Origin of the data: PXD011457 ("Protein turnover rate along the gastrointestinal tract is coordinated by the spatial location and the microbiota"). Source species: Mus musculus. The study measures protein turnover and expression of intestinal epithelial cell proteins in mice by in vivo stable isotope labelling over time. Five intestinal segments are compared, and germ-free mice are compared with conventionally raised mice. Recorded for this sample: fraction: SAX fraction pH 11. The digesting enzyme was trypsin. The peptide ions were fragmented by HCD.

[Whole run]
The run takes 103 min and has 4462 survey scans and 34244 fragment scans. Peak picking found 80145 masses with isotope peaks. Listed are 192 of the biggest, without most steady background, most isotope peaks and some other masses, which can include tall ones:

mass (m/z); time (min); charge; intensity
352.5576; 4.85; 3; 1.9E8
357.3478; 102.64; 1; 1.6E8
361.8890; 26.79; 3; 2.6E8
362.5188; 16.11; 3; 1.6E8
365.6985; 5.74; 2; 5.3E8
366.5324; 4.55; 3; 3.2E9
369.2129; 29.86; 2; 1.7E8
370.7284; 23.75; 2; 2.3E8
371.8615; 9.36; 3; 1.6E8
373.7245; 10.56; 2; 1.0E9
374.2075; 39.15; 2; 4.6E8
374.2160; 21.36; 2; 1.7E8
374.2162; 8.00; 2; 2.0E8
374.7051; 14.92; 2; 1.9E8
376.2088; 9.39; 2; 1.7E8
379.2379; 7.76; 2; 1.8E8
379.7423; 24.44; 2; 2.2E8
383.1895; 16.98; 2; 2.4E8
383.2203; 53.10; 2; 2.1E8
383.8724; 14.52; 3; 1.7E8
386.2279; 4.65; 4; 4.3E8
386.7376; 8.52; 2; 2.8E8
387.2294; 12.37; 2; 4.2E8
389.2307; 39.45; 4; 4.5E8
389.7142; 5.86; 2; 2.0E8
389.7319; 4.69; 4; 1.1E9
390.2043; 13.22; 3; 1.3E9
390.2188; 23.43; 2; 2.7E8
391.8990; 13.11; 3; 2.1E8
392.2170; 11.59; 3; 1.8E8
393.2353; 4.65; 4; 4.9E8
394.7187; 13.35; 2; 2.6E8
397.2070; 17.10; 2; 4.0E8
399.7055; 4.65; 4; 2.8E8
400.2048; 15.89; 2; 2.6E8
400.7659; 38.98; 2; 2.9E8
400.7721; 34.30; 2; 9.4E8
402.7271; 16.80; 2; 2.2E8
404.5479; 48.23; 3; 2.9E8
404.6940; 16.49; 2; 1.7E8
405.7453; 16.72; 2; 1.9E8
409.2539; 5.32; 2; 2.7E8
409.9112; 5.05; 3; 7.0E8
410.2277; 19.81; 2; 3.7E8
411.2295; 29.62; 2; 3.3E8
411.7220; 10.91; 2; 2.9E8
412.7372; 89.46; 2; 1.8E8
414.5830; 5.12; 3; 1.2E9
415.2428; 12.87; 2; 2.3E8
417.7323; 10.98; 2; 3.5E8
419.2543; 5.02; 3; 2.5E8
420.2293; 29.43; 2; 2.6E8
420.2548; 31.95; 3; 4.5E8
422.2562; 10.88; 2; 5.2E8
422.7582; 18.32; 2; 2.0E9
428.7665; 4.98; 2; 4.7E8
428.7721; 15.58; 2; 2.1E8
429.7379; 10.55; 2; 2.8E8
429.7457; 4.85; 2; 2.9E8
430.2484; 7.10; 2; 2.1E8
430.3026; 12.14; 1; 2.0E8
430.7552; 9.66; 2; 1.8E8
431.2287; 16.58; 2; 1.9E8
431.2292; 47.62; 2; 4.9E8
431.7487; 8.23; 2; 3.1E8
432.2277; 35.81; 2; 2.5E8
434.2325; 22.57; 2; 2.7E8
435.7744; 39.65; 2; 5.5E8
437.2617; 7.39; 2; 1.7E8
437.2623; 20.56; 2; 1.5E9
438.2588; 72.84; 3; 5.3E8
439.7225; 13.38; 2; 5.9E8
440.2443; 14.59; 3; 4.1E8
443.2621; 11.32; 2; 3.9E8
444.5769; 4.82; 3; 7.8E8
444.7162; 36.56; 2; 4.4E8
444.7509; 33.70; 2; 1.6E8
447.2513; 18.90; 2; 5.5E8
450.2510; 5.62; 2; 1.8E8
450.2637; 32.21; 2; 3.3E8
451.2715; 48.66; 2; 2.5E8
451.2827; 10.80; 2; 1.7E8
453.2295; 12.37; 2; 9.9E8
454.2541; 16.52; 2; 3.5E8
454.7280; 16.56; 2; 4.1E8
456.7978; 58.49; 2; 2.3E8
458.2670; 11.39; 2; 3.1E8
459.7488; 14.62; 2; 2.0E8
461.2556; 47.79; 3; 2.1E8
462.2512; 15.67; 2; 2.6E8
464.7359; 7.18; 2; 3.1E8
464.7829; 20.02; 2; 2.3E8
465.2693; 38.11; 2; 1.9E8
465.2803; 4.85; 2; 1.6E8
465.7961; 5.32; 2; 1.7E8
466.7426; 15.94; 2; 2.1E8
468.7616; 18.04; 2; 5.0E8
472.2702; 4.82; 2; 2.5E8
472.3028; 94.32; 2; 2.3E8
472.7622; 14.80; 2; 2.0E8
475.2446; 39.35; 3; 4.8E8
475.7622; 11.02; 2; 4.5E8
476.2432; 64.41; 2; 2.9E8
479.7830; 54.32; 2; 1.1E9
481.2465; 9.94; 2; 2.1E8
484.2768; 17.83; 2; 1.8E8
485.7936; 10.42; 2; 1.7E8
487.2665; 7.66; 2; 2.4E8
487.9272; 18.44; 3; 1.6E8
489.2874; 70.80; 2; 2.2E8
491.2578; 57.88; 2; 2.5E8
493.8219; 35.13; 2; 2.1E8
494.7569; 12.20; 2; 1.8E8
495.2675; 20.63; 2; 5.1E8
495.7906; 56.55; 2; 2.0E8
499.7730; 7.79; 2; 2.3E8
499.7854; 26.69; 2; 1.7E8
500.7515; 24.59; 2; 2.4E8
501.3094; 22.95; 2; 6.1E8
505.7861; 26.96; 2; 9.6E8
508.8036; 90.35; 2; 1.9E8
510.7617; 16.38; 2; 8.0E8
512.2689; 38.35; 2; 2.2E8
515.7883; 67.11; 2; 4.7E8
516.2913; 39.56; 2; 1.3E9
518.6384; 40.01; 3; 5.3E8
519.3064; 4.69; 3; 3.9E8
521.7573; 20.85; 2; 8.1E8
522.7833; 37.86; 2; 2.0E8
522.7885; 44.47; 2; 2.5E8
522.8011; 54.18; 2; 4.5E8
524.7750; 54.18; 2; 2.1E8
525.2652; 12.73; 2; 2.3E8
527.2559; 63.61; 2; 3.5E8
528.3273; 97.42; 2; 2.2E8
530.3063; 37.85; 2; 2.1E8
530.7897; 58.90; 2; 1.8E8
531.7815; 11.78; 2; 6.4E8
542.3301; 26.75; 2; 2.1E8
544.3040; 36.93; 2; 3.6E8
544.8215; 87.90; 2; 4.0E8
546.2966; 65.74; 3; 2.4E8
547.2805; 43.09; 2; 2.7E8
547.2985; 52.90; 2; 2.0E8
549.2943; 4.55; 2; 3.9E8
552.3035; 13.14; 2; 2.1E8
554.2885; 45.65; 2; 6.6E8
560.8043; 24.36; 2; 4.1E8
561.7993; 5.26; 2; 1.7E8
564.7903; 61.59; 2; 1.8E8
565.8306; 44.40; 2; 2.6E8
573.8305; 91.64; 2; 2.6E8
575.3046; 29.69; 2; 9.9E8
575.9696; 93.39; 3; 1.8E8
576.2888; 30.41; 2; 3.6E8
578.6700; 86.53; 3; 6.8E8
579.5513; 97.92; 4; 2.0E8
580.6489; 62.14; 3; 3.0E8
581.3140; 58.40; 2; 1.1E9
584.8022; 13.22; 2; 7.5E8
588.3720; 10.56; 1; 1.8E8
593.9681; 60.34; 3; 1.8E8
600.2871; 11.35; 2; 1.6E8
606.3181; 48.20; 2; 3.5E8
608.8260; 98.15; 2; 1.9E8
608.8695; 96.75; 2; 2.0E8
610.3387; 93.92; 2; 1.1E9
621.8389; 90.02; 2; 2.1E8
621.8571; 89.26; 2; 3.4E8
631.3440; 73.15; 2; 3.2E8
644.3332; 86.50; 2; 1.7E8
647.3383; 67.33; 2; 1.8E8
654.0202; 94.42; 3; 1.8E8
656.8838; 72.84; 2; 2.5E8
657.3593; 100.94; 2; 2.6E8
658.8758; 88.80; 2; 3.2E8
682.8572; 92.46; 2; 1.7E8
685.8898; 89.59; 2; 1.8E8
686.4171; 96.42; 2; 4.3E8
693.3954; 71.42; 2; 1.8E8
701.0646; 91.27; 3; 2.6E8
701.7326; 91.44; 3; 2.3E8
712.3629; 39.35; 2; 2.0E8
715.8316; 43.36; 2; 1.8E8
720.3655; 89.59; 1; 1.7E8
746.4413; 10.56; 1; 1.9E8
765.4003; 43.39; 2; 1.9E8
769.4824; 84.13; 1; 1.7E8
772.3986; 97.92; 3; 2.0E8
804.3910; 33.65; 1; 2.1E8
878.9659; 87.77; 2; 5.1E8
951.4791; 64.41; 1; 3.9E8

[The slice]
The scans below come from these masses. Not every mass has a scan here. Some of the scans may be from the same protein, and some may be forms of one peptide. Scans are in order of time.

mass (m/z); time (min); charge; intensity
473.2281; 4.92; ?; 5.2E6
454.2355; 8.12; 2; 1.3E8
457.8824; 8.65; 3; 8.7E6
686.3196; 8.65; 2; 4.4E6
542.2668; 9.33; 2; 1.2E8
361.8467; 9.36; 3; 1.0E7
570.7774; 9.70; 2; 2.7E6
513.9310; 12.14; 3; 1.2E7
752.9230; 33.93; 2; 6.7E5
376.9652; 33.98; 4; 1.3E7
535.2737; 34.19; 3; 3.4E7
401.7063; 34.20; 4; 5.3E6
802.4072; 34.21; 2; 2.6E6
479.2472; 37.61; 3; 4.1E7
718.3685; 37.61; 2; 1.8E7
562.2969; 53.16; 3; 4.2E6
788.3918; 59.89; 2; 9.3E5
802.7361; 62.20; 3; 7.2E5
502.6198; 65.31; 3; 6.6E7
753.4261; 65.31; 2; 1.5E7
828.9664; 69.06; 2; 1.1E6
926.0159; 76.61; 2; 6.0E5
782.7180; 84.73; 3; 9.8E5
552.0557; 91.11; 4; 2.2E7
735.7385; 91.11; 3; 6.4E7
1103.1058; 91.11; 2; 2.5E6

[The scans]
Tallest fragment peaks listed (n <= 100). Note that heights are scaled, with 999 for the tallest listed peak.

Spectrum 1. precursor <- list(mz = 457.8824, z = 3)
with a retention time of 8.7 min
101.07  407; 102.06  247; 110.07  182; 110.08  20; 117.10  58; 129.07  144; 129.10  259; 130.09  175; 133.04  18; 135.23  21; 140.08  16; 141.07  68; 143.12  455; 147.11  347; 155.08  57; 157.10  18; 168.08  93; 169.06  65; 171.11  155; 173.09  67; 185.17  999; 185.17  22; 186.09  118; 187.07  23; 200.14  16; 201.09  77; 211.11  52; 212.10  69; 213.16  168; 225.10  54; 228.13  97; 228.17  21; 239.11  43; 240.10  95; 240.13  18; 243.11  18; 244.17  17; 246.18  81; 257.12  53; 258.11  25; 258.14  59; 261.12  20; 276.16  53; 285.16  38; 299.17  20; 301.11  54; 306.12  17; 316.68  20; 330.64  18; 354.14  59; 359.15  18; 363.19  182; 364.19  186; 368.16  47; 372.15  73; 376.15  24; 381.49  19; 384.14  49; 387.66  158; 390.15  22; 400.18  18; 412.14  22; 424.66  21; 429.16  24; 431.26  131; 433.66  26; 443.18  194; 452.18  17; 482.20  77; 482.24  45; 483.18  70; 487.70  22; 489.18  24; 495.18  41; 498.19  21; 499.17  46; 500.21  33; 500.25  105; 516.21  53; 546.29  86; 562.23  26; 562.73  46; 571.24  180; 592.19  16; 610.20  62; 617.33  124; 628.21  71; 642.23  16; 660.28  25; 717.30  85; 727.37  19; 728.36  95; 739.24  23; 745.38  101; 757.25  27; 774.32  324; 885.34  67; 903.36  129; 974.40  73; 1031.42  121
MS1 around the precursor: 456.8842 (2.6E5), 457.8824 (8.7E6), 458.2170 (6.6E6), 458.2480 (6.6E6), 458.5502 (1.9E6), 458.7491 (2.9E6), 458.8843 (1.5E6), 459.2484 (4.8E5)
Best hit: LVQGAEGGC(cam)HSEK
Est. probability: 99%
Protein: Protein HID1 (Hid1, Q8R1F6)
Marked peaks: immonium Q = 101.07 | immonium E = 102.06 | immonium H = 110.07 | internal GA = 129.07 | y1-H2O = 129.10 | y1-NH3 = 130.09 | immonium C(cam) = 133.04 | y1 = 147.11 | internal EG-H2O = 169.06 | y3-H2O 2+ = 173.09 | a2 = 185.17 | internal QG = 186.09 | internal EG = 187.07 | internal VQ-CO = 200.14 | internal AE = 201.09 | b2 = 213.16 | internal HS = 225.10 | internal VQ = 228.13 | internal GAE-H2O = 240.10 | internal QGA = 257.12 | internal GAE = 258.11 | y2-H2O = 258.14 | y2 = 276.16 | internal VQG = 285.16 | y5 2+ = 330.64 | internal HSE = 354.14 | y6 2+ = 359.15 | y3 = 363.19 | y7 2+ = 387.66 | internal GGC(cam)H = 412.14 | y8-H2O 2+ = 443.18 | y8 2+ = 452.18 | y4-H2O = 482.24 | y9 2+ = 487.70 | y4 = 500.25 | y10 2+ = 516.21 | y11-H2O 2+ = 571.24 | y5 = 660.28 | y6 = 717.30 | y7 = 774.32 | y8 = 903.36 | y9 = 974.40 | y10 = 1031.42

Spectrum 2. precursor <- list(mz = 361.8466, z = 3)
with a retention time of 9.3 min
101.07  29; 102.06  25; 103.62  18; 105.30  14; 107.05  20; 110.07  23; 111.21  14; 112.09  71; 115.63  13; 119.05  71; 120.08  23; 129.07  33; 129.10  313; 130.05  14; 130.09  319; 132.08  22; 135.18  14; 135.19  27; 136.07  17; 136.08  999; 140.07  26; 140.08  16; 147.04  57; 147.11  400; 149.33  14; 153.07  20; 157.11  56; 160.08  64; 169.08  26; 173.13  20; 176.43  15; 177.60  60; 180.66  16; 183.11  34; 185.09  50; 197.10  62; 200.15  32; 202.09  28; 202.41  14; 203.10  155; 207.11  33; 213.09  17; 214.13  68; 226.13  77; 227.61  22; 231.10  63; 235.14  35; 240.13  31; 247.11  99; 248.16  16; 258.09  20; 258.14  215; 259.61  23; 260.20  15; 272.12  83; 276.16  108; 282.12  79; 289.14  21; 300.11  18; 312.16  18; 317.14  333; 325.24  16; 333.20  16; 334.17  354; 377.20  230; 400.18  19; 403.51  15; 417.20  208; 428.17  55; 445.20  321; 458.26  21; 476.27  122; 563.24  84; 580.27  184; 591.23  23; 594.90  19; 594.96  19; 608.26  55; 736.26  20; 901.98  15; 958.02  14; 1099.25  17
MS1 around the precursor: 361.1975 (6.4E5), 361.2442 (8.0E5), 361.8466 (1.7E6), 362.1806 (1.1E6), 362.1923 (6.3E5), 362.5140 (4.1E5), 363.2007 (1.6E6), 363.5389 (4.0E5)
Best hit: RC(cam)QYVTEK
Est. probability: 99%
Protein: Fructose-bisphosphate aldolase A (Aldoa, P05064) (or a close relative)
Marked peaks: immonium Q = 101.07 | immonium E = 102.06 | immonium R-NH3 = 112.09 | y1-H2O = 129.10 | y1-NH3 = 130.09 | immonium Y = 136.08 | y1 = 147.11 | internal TE-CO = 203.10 | internal TE-H2O = 213.09 | internal TE = 231.10 | y2-H2O = 258.14 | y2 = 276.16 | a2 = 289.14 | b2-NH3 = 300.11 | b2 = 317.14 | y3 = 377.20 | a3 = 417.20 | b3-NH3 = 428.17 | b3 = 445.20 | y4-H2O = 458.26 | y4 = 476.27 | a4 = 580.27 | b4-NH3 = 591.23 | b4 = 608.26

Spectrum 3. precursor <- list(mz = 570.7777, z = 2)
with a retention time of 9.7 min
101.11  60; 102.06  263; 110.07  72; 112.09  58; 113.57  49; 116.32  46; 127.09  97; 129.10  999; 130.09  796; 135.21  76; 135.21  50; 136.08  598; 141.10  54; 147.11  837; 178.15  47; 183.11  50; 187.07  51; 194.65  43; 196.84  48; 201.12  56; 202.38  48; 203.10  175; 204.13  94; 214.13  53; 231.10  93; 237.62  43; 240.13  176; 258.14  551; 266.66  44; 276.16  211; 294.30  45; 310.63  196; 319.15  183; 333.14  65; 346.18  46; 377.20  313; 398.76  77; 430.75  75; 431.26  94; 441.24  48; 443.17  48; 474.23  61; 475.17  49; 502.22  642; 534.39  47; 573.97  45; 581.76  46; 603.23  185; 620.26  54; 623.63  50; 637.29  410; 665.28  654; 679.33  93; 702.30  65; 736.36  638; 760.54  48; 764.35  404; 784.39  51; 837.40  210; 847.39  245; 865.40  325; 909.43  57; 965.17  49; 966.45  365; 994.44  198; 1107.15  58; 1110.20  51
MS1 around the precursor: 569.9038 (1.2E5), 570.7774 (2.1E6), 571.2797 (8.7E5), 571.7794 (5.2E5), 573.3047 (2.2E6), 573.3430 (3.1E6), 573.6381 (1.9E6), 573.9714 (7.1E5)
Relative to scan 2, the neutral mass is about 57.02 Da heavier. Shared peaks include that scan's y1, y2 and y3. Moved by the same mass: that scan's b3 to 502.22, b4 to 665.28.
Best hit: (cam)-RC(cam)QYVTEK
Est. probability: 85%
Lower-ranked matches: anything else [15%]
Protein: Fructose-bisphosphate aldolase A (Aldoa, P05064) (or a close relative)
Marked peaks: immonium K = 101.11 | immonium E = 102.06 | immonium R-NH3 = 112.09 | y1-H2O = 129.10 | y1-NH3 = 130.09 | immonium Y = 136.08 | y1 = 147.11 | internal VT-H2O = 183.11 | internal VT = 201.12 | internal TE-CO = 203.10 | b1 = 214.13 | internal TE = 231.10 | y2-H2O = 258.14 | y2 = 276.16 | b4 2+ = 333.14 | y3 = 377.20 | a3 = 474.23 | b3 = 502.22 | a4 = 637.29 | b4 = 665.28 | a5 = 736.36 | b5 = 764.35 | a6 = 837.40 | b6-H2O = 847.39 | b6 = 865.40 | a7 = 966.45 | b7 = 994.44

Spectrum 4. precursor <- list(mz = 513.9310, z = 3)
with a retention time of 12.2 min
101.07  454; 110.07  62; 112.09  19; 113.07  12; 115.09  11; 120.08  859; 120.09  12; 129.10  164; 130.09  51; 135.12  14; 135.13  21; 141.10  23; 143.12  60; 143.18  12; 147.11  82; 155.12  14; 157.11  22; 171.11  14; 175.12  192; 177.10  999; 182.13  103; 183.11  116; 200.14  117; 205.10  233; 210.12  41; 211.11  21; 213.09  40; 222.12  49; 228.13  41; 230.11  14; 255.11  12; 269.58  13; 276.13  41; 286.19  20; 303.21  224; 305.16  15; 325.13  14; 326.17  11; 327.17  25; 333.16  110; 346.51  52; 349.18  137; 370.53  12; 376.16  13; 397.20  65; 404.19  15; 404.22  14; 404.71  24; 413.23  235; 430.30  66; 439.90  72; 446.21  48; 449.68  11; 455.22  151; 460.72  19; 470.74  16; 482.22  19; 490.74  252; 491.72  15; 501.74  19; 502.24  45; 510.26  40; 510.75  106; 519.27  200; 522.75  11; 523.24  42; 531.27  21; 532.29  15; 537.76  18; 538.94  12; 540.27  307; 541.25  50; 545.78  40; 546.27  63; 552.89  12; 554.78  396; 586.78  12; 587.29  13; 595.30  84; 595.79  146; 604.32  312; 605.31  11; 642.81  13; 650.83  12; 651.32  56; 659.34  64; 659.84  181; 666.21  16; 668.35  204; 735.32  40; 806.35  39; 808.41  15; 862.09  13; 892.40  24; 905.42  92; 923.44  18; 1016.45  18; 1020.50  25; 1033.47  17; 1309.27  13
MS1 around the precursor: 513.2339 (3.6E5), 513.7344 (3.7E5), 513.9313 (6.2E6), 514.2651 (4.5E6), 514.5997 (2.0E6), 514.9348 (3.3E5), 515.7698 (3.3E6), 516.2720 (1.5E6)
Best hit: GFQVAPDRHNDRK
Est. probability: 99%
Protein: Cytoplasmic aconitate hydratase (Aco1, P28271)
Marked peaks: immonium Q = 101.07 | immonium H = 110.07 | immonium R-NH3 = 112.09 | immonium F = 120.08 | y1-H2O = 129.10 | y1-NH3 = 130.09 | internal VA-CO = 143.12 | y1 = 147.11 | internal VA = 171.11 | a2 = 177.10 | internal QV-CO = 200.14 | b2 = 205.10 | internal PD = 213.09 | internal QV = 228.13 | internal FQ = 276.13 | y2-NH3 = 286.19 | y2 = 303.21 | a3 = 305.16 | y5-H2O 2+ = 326.17 | b3 = 333.16 | y6-H2O 2+ = 404.22 | y6-NH3 2+ = 404.71 | y6 2+ = 413.23 | y7 2+ = 470.74 | y8-H2O 2+ = 510.26 | y8-NH3 2+ = 510.75 | y8 2+ = 519.27 | internal DRHN = 523.24 | y4 = 532.29 | y9-H2O 2+ = 545.78 | y9-NH3 2+ = 546.27 | y9 2+ = 554.78 | y10 2+ = 604.32 | y11-H2O 2+ = 659.34 | y11-NH3 2+ = 659.84 | y11 2+ = 668.35 | internal PDRHND = 735.32 | y6-NH3 = 808.41 | y7-NH3 = 923.44 | y8-NH3 = 1020.50

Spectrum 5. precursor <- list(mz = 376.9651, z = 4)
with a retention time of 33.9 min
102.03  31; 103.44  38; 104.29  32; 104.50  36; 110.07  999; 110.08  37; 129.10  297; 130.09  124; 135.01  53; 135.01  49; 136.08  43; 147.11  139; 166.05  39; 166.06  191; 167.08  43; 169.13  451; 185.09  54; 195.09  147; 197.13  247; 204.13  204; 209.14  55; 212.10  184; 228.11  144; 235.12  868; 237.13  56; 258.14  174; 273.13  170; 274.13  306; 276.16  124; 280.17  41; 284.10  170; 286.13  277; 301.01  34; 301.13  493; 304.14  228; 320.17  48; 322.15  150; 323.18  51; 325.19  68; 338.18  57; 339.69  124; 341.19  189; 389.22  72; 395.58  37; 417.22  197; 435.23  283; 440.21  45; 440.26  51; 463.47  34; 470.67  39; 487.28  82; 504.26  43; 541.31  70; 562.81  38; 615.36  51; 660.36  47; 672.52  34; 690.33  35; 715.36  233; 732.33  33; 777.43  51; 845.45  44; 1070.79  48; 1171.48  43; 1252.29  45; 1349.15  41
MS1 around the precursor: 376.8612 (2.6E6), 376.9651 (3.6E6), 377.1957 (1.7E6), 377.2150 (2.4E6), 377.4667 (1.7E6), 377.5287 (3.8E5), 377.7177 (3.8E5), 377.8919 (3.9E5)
Best hit: HPSLPPVVHTVHGK
Est. probability: 99%
Protein: Liver carboxylesterase 1 (Ces1, Q8VCC2)
Marked peaks: immonium H = 110.07 | y1-H2O = 129.10 | y1-NH3 = 130.09 | y1 = 147.11 | internal PS-H2O = 167.08 | internal PV-CO = 169.13 | internal PS = 185.09 | internal HG = 195.09 | internal PV = 197.13 | y2 = 204.13 | internal VH-CO = 209.14 | b2 = 235.12 | internal VH = 237.13 | b3-H2O = 304.14 | internal VHT-H2O = 320.17 | b3 = 322.15 | y3-H2O = 323.18 | internal VHT = 338.18 | y6 2+ = 339.69 | y3 = 341.19 | y7 2+ = 389.22 | b4-H2O = 417.22 | b4 = 435.23 | y4 = 440.26 | y9 2+ = 487.28 | y5 = 541.31 | y6-H2O = 660.36 | y7 = 777.43

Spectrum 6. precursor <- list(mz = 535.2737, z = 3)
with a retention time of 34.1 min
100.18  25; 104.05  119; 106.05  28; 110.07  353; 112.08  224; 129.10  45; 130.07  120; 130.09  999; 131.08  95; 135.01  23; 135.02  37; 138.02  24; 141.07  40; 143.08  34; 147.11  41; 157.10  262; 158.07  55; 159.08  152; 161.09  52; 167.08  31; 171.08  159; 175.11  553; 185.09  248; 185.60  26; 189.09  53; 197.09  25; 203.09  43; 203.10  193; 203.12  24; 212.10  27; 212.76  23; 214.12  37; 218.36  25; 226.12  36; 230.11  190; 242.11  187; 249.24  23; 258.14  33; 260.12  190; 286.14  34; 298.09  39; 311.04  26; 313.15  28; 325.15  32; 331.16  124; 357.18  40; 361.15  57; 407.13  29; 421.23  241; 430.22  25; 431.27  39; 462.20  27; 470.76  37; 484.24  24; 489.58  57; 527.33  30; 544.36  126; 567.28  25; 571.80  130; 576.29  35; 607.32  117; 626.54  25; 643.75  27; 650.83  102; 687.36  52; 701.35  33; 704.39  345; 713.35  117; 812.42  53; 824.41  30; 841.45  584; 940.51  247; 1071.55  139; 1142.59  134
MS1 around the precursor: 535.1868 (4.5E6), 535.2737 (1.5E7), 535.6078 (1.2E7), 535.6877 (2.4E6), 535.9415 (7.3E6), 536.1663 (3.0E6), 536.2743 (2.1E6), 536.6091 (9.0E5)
Best hit: TTTSAAMVHC(cam)LRQK
Est. probability: 99%
Protein: Liver carboxylesterase 1 (Ces1, Q8VCC2)
Marked peaks: immonium M = 104.05 | immonium H = 110.07 | y1-H2O = 129.10 | y1-NH3 = 130.09 | internal SA-CO = 131.08 | internal SA-H2O = 141.07 | internal AA = 143.08 | y1 = 147.11 | internal SA = 159.08 | internal TS-CO = 161.09 | internal TS-H2O = 171.08 | a2 = 175.11 | b2-H2O = 185.09 | internal TS = 189.09 | internal AM = 203.09 | b2 = 203.10 | internal SAA-H2O = 212.10 | internal SAA = 230.11 | internal TSA-H2O = 242.11 | y2-NH3 = 258.14 | internal TSA = 260.12 | b3-H2O = 286.14 | internal HC(cam) = 298.09 | internal TSAA = 331.16 | internal SAAM = 361.15 | y6 2+ = 421.23 | internal C(cam)LR = 430.22 | y3 = 431.27 | y7 2+ = 470.76 | y4-NH3 = 527.33 | y4 = 544.36 | internal HC(cam)LR = 567.28 | y9 2+ = 571.80 | y10 2+ = 607.32 | y11 2+ = 650.83 | y5-NH3 = 687.36 | y12 2+ = 701.35 | y5 = 704.39 | y6-NH3 = 824.41 | y6 = 841.45 | y7 = 940.51 | y8 = 1071.55 | y9 = 1142.59

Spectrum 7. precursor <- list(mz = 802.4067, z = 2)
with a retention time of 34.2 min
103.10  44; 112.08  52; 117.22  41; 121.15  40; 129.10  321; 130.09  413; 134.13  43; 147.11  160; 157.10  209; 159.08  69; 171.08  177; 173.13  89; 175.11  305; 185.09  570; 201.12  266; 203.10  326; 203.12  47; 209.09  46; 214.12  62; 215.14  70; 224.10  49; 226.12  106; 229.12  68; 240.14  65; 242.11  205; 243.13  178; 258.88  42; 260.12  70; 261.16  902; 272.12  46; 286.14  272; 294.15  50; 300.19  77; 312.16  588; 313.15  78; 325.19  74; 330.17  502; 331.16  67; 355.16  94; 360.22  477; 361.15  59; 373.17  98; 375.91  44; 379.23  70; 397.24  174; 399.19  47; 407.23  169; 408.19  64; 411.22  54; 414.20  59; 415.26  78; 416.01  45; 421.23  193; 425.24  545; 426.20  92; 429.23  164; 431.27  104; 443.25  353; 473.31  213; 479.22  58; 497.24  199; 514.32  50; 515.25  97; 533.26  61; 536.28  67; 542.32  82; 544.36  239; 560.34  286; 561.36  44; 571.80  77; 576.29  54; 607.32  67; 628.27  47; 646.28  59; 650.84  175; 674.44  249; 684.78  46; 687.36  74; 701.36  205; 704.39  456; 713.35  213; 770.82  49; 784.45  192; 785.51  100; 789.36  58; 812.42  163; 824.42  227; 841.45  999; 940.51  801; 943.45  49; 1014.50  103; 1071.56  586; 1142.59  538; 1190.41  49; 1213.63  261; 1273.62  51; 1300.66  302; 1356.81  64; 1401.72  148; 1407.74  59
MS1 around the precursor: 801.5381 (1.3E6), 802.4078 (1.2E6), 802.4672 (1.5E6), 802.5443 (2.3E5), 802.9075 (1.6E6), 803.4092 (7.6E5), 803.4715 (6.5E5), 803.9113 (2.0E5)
Same neutral mass as scan 6, in a different charge state and at about the same time. Shared peaks include scan 6's y6, y7, y8, y9, y9 2+, y10 2+, y11 2+ and y12 2+.
Best hit: TTTSAAMVHC(cam)LRQK
Est. probability: 99%
Protein: Liver carboxylesterase 1 (Ces1, Q8VCC2)
Marked peaks: y1-H2O = 129.10 | y1-NH3 = 130.09 | y1 = 147.11 | internal SA = 159.08 | a2 = 175.11 | b2-H2O = 185.09 | b2 = 203.10 | internal TSA-H2O = 242.11 | internal TSA = 260.12 | b3-H2O = 286.14 | internal TSAA = 331.16 | internal SAAM = 361.15 | b4-H2O = 373.17 | y3 = 431.27 | b6-H2O = 515.25 | b6 = 533.26 | y8 2+ = 536.28 | y4 = 544.36 | y9 2+ = 571.80 | y10 2+ = 607.32 | b7-H2O = 646.28 | y11 2+ = 650.84 | y5-NH3 = 687.36 | y12 2+ = 701.36 | y5 = 704.39 | y6-NH3 = 824.42 | y6 = 841.45 | y7 = 940.51 | y8 = 1071.56 | y9 = 1142.59 | y10 = 1213.63 | y11 = 1300.66 | y12 = 1401.72

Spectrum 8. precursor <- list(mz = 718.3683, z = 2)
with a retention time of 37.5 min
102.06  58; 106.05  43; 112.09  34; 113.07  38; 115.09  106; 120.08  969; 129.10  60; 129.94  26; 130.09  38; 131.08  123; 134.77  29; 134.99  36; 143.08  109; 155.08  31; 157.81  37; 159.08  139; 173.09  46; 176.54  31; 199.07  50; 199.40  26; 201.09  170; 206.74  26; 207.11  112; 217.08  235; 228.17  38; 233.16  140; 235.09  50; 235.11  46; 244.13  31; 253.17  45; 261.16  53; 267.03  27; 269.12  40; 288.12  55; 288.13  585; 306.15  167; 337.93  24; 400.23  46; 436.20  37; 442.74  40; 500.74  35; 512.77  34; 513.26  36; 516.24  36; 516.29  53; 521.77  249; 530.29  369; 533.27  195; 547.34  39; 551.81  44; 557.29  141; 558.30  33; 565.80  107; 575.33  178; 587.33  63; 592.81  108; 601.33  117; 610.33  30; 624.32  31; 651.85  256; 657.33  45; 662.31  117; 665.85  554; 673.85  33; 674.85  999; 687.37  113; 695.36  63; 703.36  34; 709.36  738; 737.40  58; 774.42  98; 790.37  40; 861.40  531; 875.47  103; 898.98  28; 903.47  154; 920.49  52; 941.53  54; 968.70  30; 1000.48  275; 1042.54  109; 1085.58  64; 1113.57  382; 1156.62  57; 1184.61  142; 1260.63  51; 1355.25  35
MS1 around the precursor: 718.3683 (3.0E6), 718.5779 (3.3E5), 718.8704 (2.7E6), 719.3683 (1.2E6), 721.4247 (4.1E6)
Best hit: ASFLRAQERAAES
Est. probability: 99%
Protein: Large ribosomal subunit protein uL18 (Rpl5, P47962)
Marked peaks: immonium E = 102.06 | y1 = 106.05 | immonium R-NH3 = 112.09 | internal AA-CO = 115.09 | immonium F = 120.08 | a2 = 131.08 | internal AA = 143.08 | b2 = 159.08 | internal AE-CO = 173.09 | internal AE = 201.09 | internal SF-CO = 207.11 | y2-H2O = 217.08 | internal FL-CO = 233.16 | y2 = 235.09 | internal SF = 235.11 | internal FL = 261.16 | y3-H2O = 288.12 | b3-H2O = 288.13 | b3 = 306.15 | y9-NH3 2+ = 500.74 | y5-NH3 = 516.24 | b9-NH3 2+ = 521.77 | b9 2+ = 530.29 | y5 = 533.27 | b10-NH3 2+ = 557.29 | b5-NH3 = 558.30 | b10 2+ = 565.80 | b5 = 575.33 | b11-NH3 2+ = 592.81 | b11 2+ = 601.33 | b12-NH3 2+ = 657.33 | y6 = 662.31 | b12 2+ = 665.85 | y12-H2O 2+ = 673.85 | precursor-H2O 2+ = 709.36 | b7 = 774.42 | y7 = 790.37 | y8 = 861.40 | a8 = 875.47 | b8 = 903.47 | y9-NH3 = 1000.48 | b9-NH3 = 1042.54 | b10-NH3 = 1113.57 | b11-NH3 = 1184.61 | y11-NH3 = 1260.63

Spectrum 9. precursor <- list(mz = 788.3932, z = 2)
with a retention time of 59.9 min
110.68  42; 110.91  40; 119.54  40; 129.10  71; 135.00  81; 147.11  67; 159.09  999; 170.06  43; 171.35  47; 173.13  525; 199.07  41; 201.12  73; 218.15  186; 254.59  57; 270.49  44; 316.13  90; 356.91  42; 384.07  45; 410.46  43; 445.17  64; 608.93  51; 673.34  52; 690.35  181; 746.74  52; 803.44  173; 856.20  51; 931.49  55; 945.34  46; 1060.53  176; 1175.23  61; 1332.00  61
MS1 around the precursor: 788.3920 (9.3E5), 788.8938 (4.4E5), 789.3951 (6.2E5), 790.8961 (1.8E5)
Best hit: SIWEEQINSRDAK
Est. probability: 99%
Protein: DnaJ homolog subfamily C member 10 (Dnajc10, Q9DC23)
Marked peaks: y1-H2O = 129.10 | y1 = 147.11 | immonium W = 159.09 | a2 = 173.13 | b2 = 201.12 | y2 = 218.15 | internal WE = 316.13 | internal WEE = 445.17 | y6 = 690.35 | y7 = 803.44 | y8 = 931.49 | y9 = 1060.53

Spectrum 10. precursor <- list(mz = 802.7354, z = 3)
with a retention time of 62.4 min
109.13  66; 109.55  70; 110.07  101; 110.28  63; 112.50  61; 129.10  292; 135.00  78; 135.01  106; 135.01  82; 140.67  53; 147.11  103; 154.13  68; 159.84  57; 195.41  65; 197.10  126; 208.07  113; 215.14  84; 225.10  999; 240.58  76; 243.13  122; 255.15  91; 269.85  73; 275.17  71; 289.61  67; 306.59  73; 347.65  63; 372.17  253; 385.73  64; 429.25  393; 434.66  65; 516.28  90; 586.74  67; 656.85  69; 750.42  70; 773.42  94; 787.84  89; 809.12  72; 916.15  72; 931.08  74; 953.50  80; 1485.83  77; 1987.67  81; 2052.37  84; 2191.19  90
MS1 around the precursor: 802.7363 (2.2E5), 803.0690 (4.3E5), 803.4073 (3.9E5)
Best hit: SHFESSTVRVESTSVGSISPGGAK
Est. probability: 90%
Protein: Band 4.1-like protein 3 (Epb41l3, Q9WV92)
Marked peaks: immonium H = 110.07 | y1-H2O = 129.10 | y1 = 147.11 | a2 = 197.10 | b2 = 225.10 | y3 = 275.17 | b3 = 372.17 | y5 = 429.25 | y6 = 516.28 | y9 = 773.42 | y20 2+ = 953.50

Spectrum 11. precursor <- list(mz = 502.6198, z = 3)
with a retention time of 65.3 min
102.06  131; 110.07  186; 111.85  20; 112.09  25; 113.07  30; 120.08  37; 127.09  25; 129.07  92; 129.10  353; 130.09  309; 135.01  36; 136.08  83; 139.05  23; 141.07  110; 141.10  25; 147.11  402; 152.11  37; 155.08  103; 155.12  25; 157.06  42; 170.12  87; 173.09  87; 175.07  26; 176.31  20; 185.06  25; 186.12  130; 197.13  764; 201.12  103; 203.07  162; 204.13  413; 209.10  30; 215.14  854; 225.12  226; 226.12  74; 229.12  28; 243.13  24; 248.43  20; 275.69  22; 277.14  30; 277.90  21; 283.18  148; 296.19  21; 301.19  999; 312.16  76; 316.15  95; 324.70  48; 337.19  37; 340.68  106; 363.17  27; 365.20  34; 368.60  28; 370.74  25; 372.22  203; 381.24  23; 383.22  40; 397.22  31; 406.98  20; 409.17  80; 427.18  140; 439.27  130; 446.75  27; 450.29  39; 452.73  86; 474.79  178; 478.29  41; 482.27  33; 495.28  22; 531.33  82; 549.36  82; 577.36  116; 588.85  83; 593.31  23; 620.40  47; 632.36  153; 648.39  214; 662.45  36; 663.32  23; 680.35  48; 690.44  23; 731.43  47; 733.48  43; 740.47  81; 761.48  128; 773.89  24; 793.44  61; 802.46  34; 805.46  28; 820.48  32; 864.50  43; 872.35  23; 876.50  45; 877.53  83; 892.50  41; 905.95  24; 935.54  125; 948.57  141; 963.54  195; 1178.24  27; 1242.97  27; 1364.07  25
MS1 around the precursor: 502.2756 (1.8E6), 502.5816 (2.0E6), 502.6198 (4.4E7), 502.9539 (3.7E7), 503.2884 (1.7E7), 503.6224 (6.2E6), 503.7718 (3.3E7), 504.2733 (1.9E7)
Best hit: ELSDIAHRIVAPGK
Est. probability: 99%
Protein: Fructose-bisphosphate aldolase A (Aldoa, P05064)
Marked peaks: a1 = 102.06 | immonium H = 110.07 | immonium R-NH3 = 112.09 | internal PG-CO = 127.09 | y1-H2O = 129.10 | y1-NH3 = 130.09 | y1 = 147.11 | internal PG = 155.08 | internal SD-CO = 175.07 | internal SD-H2O = 185.06 | y2-H2O = 186.12 | internal LS = 201.12 | internal SD = 203.07 | y2 = 204.13 | internal AH = 209.10 | a2 = 215.14 | b2-H2O = 225.12 | internal APG = 226.12 | internal DI = 229.12 | b2 = 243.13 | y3-H2O = 283.18 | y3 = 301.19 | b3-H2O = 312.16 | internal LSD = 316.15 | internal AHR = 365.20 | y7 2+ = 370.74 | y4 = 372.22 | b4-H2O = 427.18 | y8 2+ = 439.27 | b8-H2O 2+ = 452.73 | y9 2+ = 474.79 | internal IAHR = 478.29 | y10 2+ = 531.33 | y11 2+ = 588.85 | y12 2+ = 632.36 | y7 = 740.47 | y8 = 877.53 | y9 = 948.57

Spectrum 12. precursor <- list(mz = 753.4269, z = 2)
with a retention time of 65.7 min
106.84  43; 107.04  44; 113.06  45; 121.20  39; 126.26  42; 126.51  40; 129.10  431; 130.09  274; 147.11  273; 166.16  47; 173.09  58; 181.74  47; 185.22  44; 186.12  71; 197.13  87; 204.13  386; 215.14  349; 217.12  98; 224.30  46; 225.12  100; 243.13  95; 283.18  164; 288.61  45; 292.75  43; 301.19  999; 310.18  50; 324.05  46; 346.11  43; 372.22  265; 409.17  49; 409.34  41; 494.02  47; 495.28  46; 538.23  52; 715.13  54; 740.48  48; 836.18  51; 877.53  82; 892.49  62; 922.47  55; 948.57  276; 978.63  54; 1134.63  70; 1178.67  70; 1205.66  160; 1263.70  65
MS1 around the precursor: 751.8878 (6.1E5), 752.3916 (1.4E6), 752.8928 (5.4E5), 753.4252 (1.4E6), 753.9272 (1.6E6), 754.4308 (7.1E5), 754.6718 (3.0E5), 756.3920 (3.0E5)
The same neutral mass as scan 11, at another charge and at about the same time. Shared peaks include scan 11's b2, y1, y2, y3, y4, y7, y8 and y9.
Best hit: ELSDIAHRIVAPGK
Est. probability: 99%
Protein: Fructose-bisphosphate aldolase A (Aldoa, P05064)
Marked peaks: y1-H2O = 129.10 | y1-NH3 = 130.09 | y1 = 147.11 | y2-H2O = 186.12 | y2 = 204.13 | a2 = 215.14 | b2-H2O = 225.12 | b2 = 243.13 | y3-H2O = 283.18 | y3 = 301.19 | y4 = 372.22 | y7 = 740.48 | y8 = 877.53 | b8 = 922.47 | y9 = 948.57 | b10 = 1134.63 | b11 = 1205.66 | y12 = 1263.70

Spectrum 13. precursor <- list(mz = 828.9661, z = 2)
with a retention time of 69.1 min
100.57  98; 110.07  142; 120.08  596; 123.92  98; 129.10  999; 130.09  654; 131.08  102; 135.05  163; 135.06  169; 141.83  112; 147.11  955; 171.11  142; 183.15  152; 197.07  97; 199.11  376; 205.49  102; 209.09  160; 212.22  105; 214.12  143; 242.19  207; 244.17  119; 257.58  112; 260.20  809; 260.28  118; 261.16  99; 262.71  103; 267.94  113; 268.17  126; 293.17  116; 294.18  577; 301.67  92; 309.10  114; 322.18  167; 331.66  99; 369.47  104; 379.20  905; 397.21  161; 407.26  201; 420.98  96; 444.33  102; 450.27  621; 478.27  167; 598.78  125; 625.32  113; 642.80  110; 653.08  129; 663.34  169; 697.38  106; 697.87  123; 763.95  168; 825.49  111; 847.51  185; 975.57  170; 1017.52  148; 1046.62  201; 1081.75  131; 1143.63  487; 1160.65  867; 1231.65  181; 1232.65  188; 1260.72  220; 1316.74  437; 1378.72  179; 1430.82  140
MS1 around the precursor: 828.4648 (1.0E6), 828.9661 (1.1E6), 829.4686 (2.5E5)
Best hit: EPLGVNAQGRQVFLK via the M+1 peak
Est. probability: 99%
Protein: Cytoplasmic aconitate hydratase (Aco1, P28271)
Marked peaks: immonium F = 120.08 | y1-H2O = 129.10 | y1-NH3 = 130.09 | y1 = 147.11 | internal LG = 171.11 | a2 = 199.11 | b2-H2O = 209.09 | internal VN = 214.12 | y2-H2O = 242.19 | y2 = 260.20 | internal FL = 261.16 | internal PLG = 268.17 | b3-H2O = 322.18 | b4-H2O = 379.20 | b4 = 397.21 | y3 = 407.26 | b5-H2O = 478.27 | b7-H2O = 663.34 | y14 2+ = 763.95 | y7 = 847.51 | y8 = 975.57 | y9 = 1046.62 | y10-NH3 = 1143.63 | y10 = 1160.65 | b12-H2O = 1231.65 | b12-NH3 = 1232.65 | y12 = 1316.74 | b13-H2O = 1378.72

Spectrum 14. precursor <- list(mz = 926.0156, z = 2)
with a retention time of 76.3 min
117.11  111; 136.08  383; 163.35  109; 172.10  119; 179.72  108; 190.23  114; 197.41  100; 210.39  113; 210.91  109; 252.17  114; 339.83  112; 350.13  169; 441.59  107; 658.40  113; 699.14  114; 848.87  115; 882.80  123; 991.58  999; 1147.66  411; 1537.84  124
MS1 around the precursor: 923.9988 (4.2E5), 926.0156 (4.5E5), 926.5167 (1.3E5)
Best hit: EGYLQIGVPAQAAHRLK
Est. probability: 60%
Lower-ranked matches: anything else [40%]
Protein: Liver carboxylesterase 1 (Ces1, Q8VCC2), if the peptide is right
Marked peaks: immonium Y = 136.08 | b3 = 350.13 | y9 = 991.58 | y11 = 1147.66

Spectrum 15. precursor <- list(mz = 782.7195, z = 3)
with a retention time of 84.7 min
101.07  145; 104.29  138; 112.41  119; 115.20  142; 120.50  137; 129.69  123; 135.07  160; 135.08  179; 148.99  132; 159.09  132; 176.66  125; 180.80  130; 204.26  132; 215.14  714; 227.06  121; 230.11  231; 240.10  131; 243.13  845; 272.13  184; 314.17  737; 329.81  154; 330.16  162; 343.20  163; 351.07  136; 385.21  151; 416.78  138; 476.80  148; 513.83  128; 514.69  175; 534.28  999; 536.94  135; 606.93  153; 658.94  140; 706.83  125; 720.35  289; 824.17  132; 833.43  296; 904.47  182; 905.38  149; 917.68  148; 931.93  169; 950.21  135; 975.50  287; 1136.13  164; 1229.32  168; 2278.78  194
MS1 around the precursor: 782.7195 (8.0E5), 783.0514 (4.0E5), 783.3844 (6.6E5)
Best hit: LEAAVTQSEQQGEAALADARC(cam)K
Est. probability: 90%
Protein: Keratin, type II cuticular Hb1 (Krt81, Q9ERE2) (or a close relative), a common contaminant
Marked peaks: immonium Q = 101.07 | a2 = 215.14 | internal TQ = 230.11 | b2 = 243.13 | internal EAA = 272.13 | b3 = 314.17 | internal AAVT = 343.20 | b4 = 385.21 | y4 = 534.28 | y6 = 720.35 | y7 = 833.43 | y8 = 904.47 | y17 2+ = 931.93 | y9 = 975.50

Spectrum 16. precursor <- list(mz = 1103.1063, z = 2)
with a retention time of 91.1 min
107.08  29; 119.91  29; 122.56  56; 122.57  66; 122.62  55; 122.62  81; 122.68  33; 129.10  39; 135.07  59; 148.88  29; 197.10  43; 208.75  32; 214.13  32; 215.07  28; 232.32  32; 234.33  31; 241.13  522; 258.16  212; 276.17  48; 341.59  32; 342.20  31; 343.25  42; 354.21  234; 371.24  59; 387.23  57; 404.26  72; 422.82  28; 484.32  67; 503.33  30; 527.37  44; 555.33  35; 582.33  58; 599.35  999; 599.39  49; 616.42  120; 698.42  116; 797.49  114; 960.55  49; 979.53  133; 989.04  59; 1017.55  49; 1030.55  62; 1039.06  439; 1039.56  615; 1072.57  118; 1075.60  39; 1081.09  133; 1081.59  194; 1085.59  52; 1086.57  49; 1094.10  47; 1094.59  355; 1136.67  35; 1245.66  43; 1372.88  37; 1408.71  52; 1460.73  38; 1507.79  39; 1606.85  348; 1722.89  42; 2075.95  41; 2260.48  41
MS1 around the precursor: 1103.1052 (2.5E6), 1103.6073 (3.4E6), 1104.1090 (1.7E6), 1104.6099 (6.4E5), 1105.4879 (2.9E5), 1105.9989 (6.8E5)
Best hit: TRIIDVVYNASNNELVRTK
Est. probability: 99%
Protein: Small ribosomal subunit protein eS8 (Rps8, P62242)
Marked peaks: y1-H2O = 129.10 | b2-NH3 = 241.13 | b2 = 258.16 | internal IID = 342.20 | a3 = 343.25 | b3-NH3 = 354.21 | b3 = 371.24 | y3-NH3 = 387.23 | y3 = 404.26 | b4 = 484.32 | y4 = 503.33 | b5-NH3 = 582.33 | b5 = 599.35 | y5-NH3 = 599.39 | y5 = 616.42 | b6 = 698.42 | b7 = 797.49 | b8 = 960.55 | b17 2+ = 979.53 | precursor-H2O 2+ = 1094.10 | precursor-NH3 2+ = 1094.59 | y11 = 1245.66 | y12 = 1408.71 | y13 = 1507.79 | y14 = 1606.85

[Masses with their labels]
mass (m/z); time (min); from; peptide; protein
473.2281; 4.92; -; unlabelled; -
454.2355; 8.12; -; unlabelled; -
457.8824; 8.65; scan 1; LVQGAEGGC(cam)HSEK; Hid1
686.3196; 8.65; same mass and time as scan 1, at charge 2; LVQGAEGGC(cam)HSEK; Hid1
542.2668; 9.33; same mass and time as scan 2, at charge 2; RC(cam)QYVTEK; Aldoa (or a close relative)
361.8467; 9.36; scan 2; RC(cam)QYVTEK; Aldoa (or a close relative)
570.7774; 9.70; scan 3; (cam)-RC(cam)QYVTEK; Aldoa (or a close relative)
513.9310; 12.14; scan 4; GFQVAPDRHNDRK; Aco1
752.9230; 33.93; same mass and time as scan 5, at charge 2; HPSLPPVVHTVHGK; Ces1
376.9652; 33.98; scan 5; HPSLPPVVHTVHGK; Ces1
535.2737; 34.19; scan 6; TTTSAAMVHC(cam)LRQK; Ces1
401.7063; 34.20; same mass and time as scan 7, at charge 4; TTTSAAMVHC(cam)LRQK; Ces1
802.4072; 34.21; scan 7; TTTSAAMVHC(cam)LRQK; Ces1
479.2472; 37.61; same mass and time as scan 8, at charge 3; ASFLRAQERAAES; Rpl5
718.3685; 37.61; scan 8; ASFLRAQERAAES; Rpl5
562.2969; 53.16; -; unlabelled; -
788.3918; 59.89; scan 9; SIWEEQINSRDAK; Dnajc10
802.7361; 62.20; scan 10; SHFESSTVRVESTSVGSISPGGAK; Epb41l3
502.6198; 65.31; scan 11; ELSDIAHRIVAPGK; Aldoa
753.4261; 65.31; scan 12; ELSDIAHRIVAPGK; Aldoa
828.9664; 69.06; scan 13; EPLGVNAQGRQVFLK via the M+1 peak; Aco1
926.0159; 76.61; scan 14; EGYLQIGVPAQAAHRLK (uncertain); Ces1, if the peptide is right
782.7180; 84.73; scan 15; LEAAVTQSEQQGEAALADARC(cam)K; Krt81 (or a close relative), a contaminant
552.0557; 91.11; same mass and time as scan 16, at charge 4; TRIIDVVYNASNNELVRTK; Rps8
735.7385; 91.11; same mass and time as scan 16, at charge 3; TRIIDVVYNASNNELVRTK; Rps8
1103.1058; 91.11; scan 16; TRIIDVVYNASNNELVRTK; Rps8

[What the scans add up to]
- Scans 2, 3, 11 and 12: 2 peptides of Fructose-bisphosphate aldolase A (Aldoa, P05064). These scans cover residues 15-28 and 201-208 of its 364 residues. 1 of the peptides could also come from a close relative.
- Scans 4 and 13: 2 peptides of Cytoplasmic aconitate hydratase (Aco1, P28271). These scans cover residues 401-413 and 573-587 of its 889 residues.
- Scans 5, 6 and 7: 2 peptides of Liver carboxylesterase 1 (Ces1, Q8VCC2). These scans cover residues 19-32 and 275-288 of its 565 residues. Scan 14 may belong here too.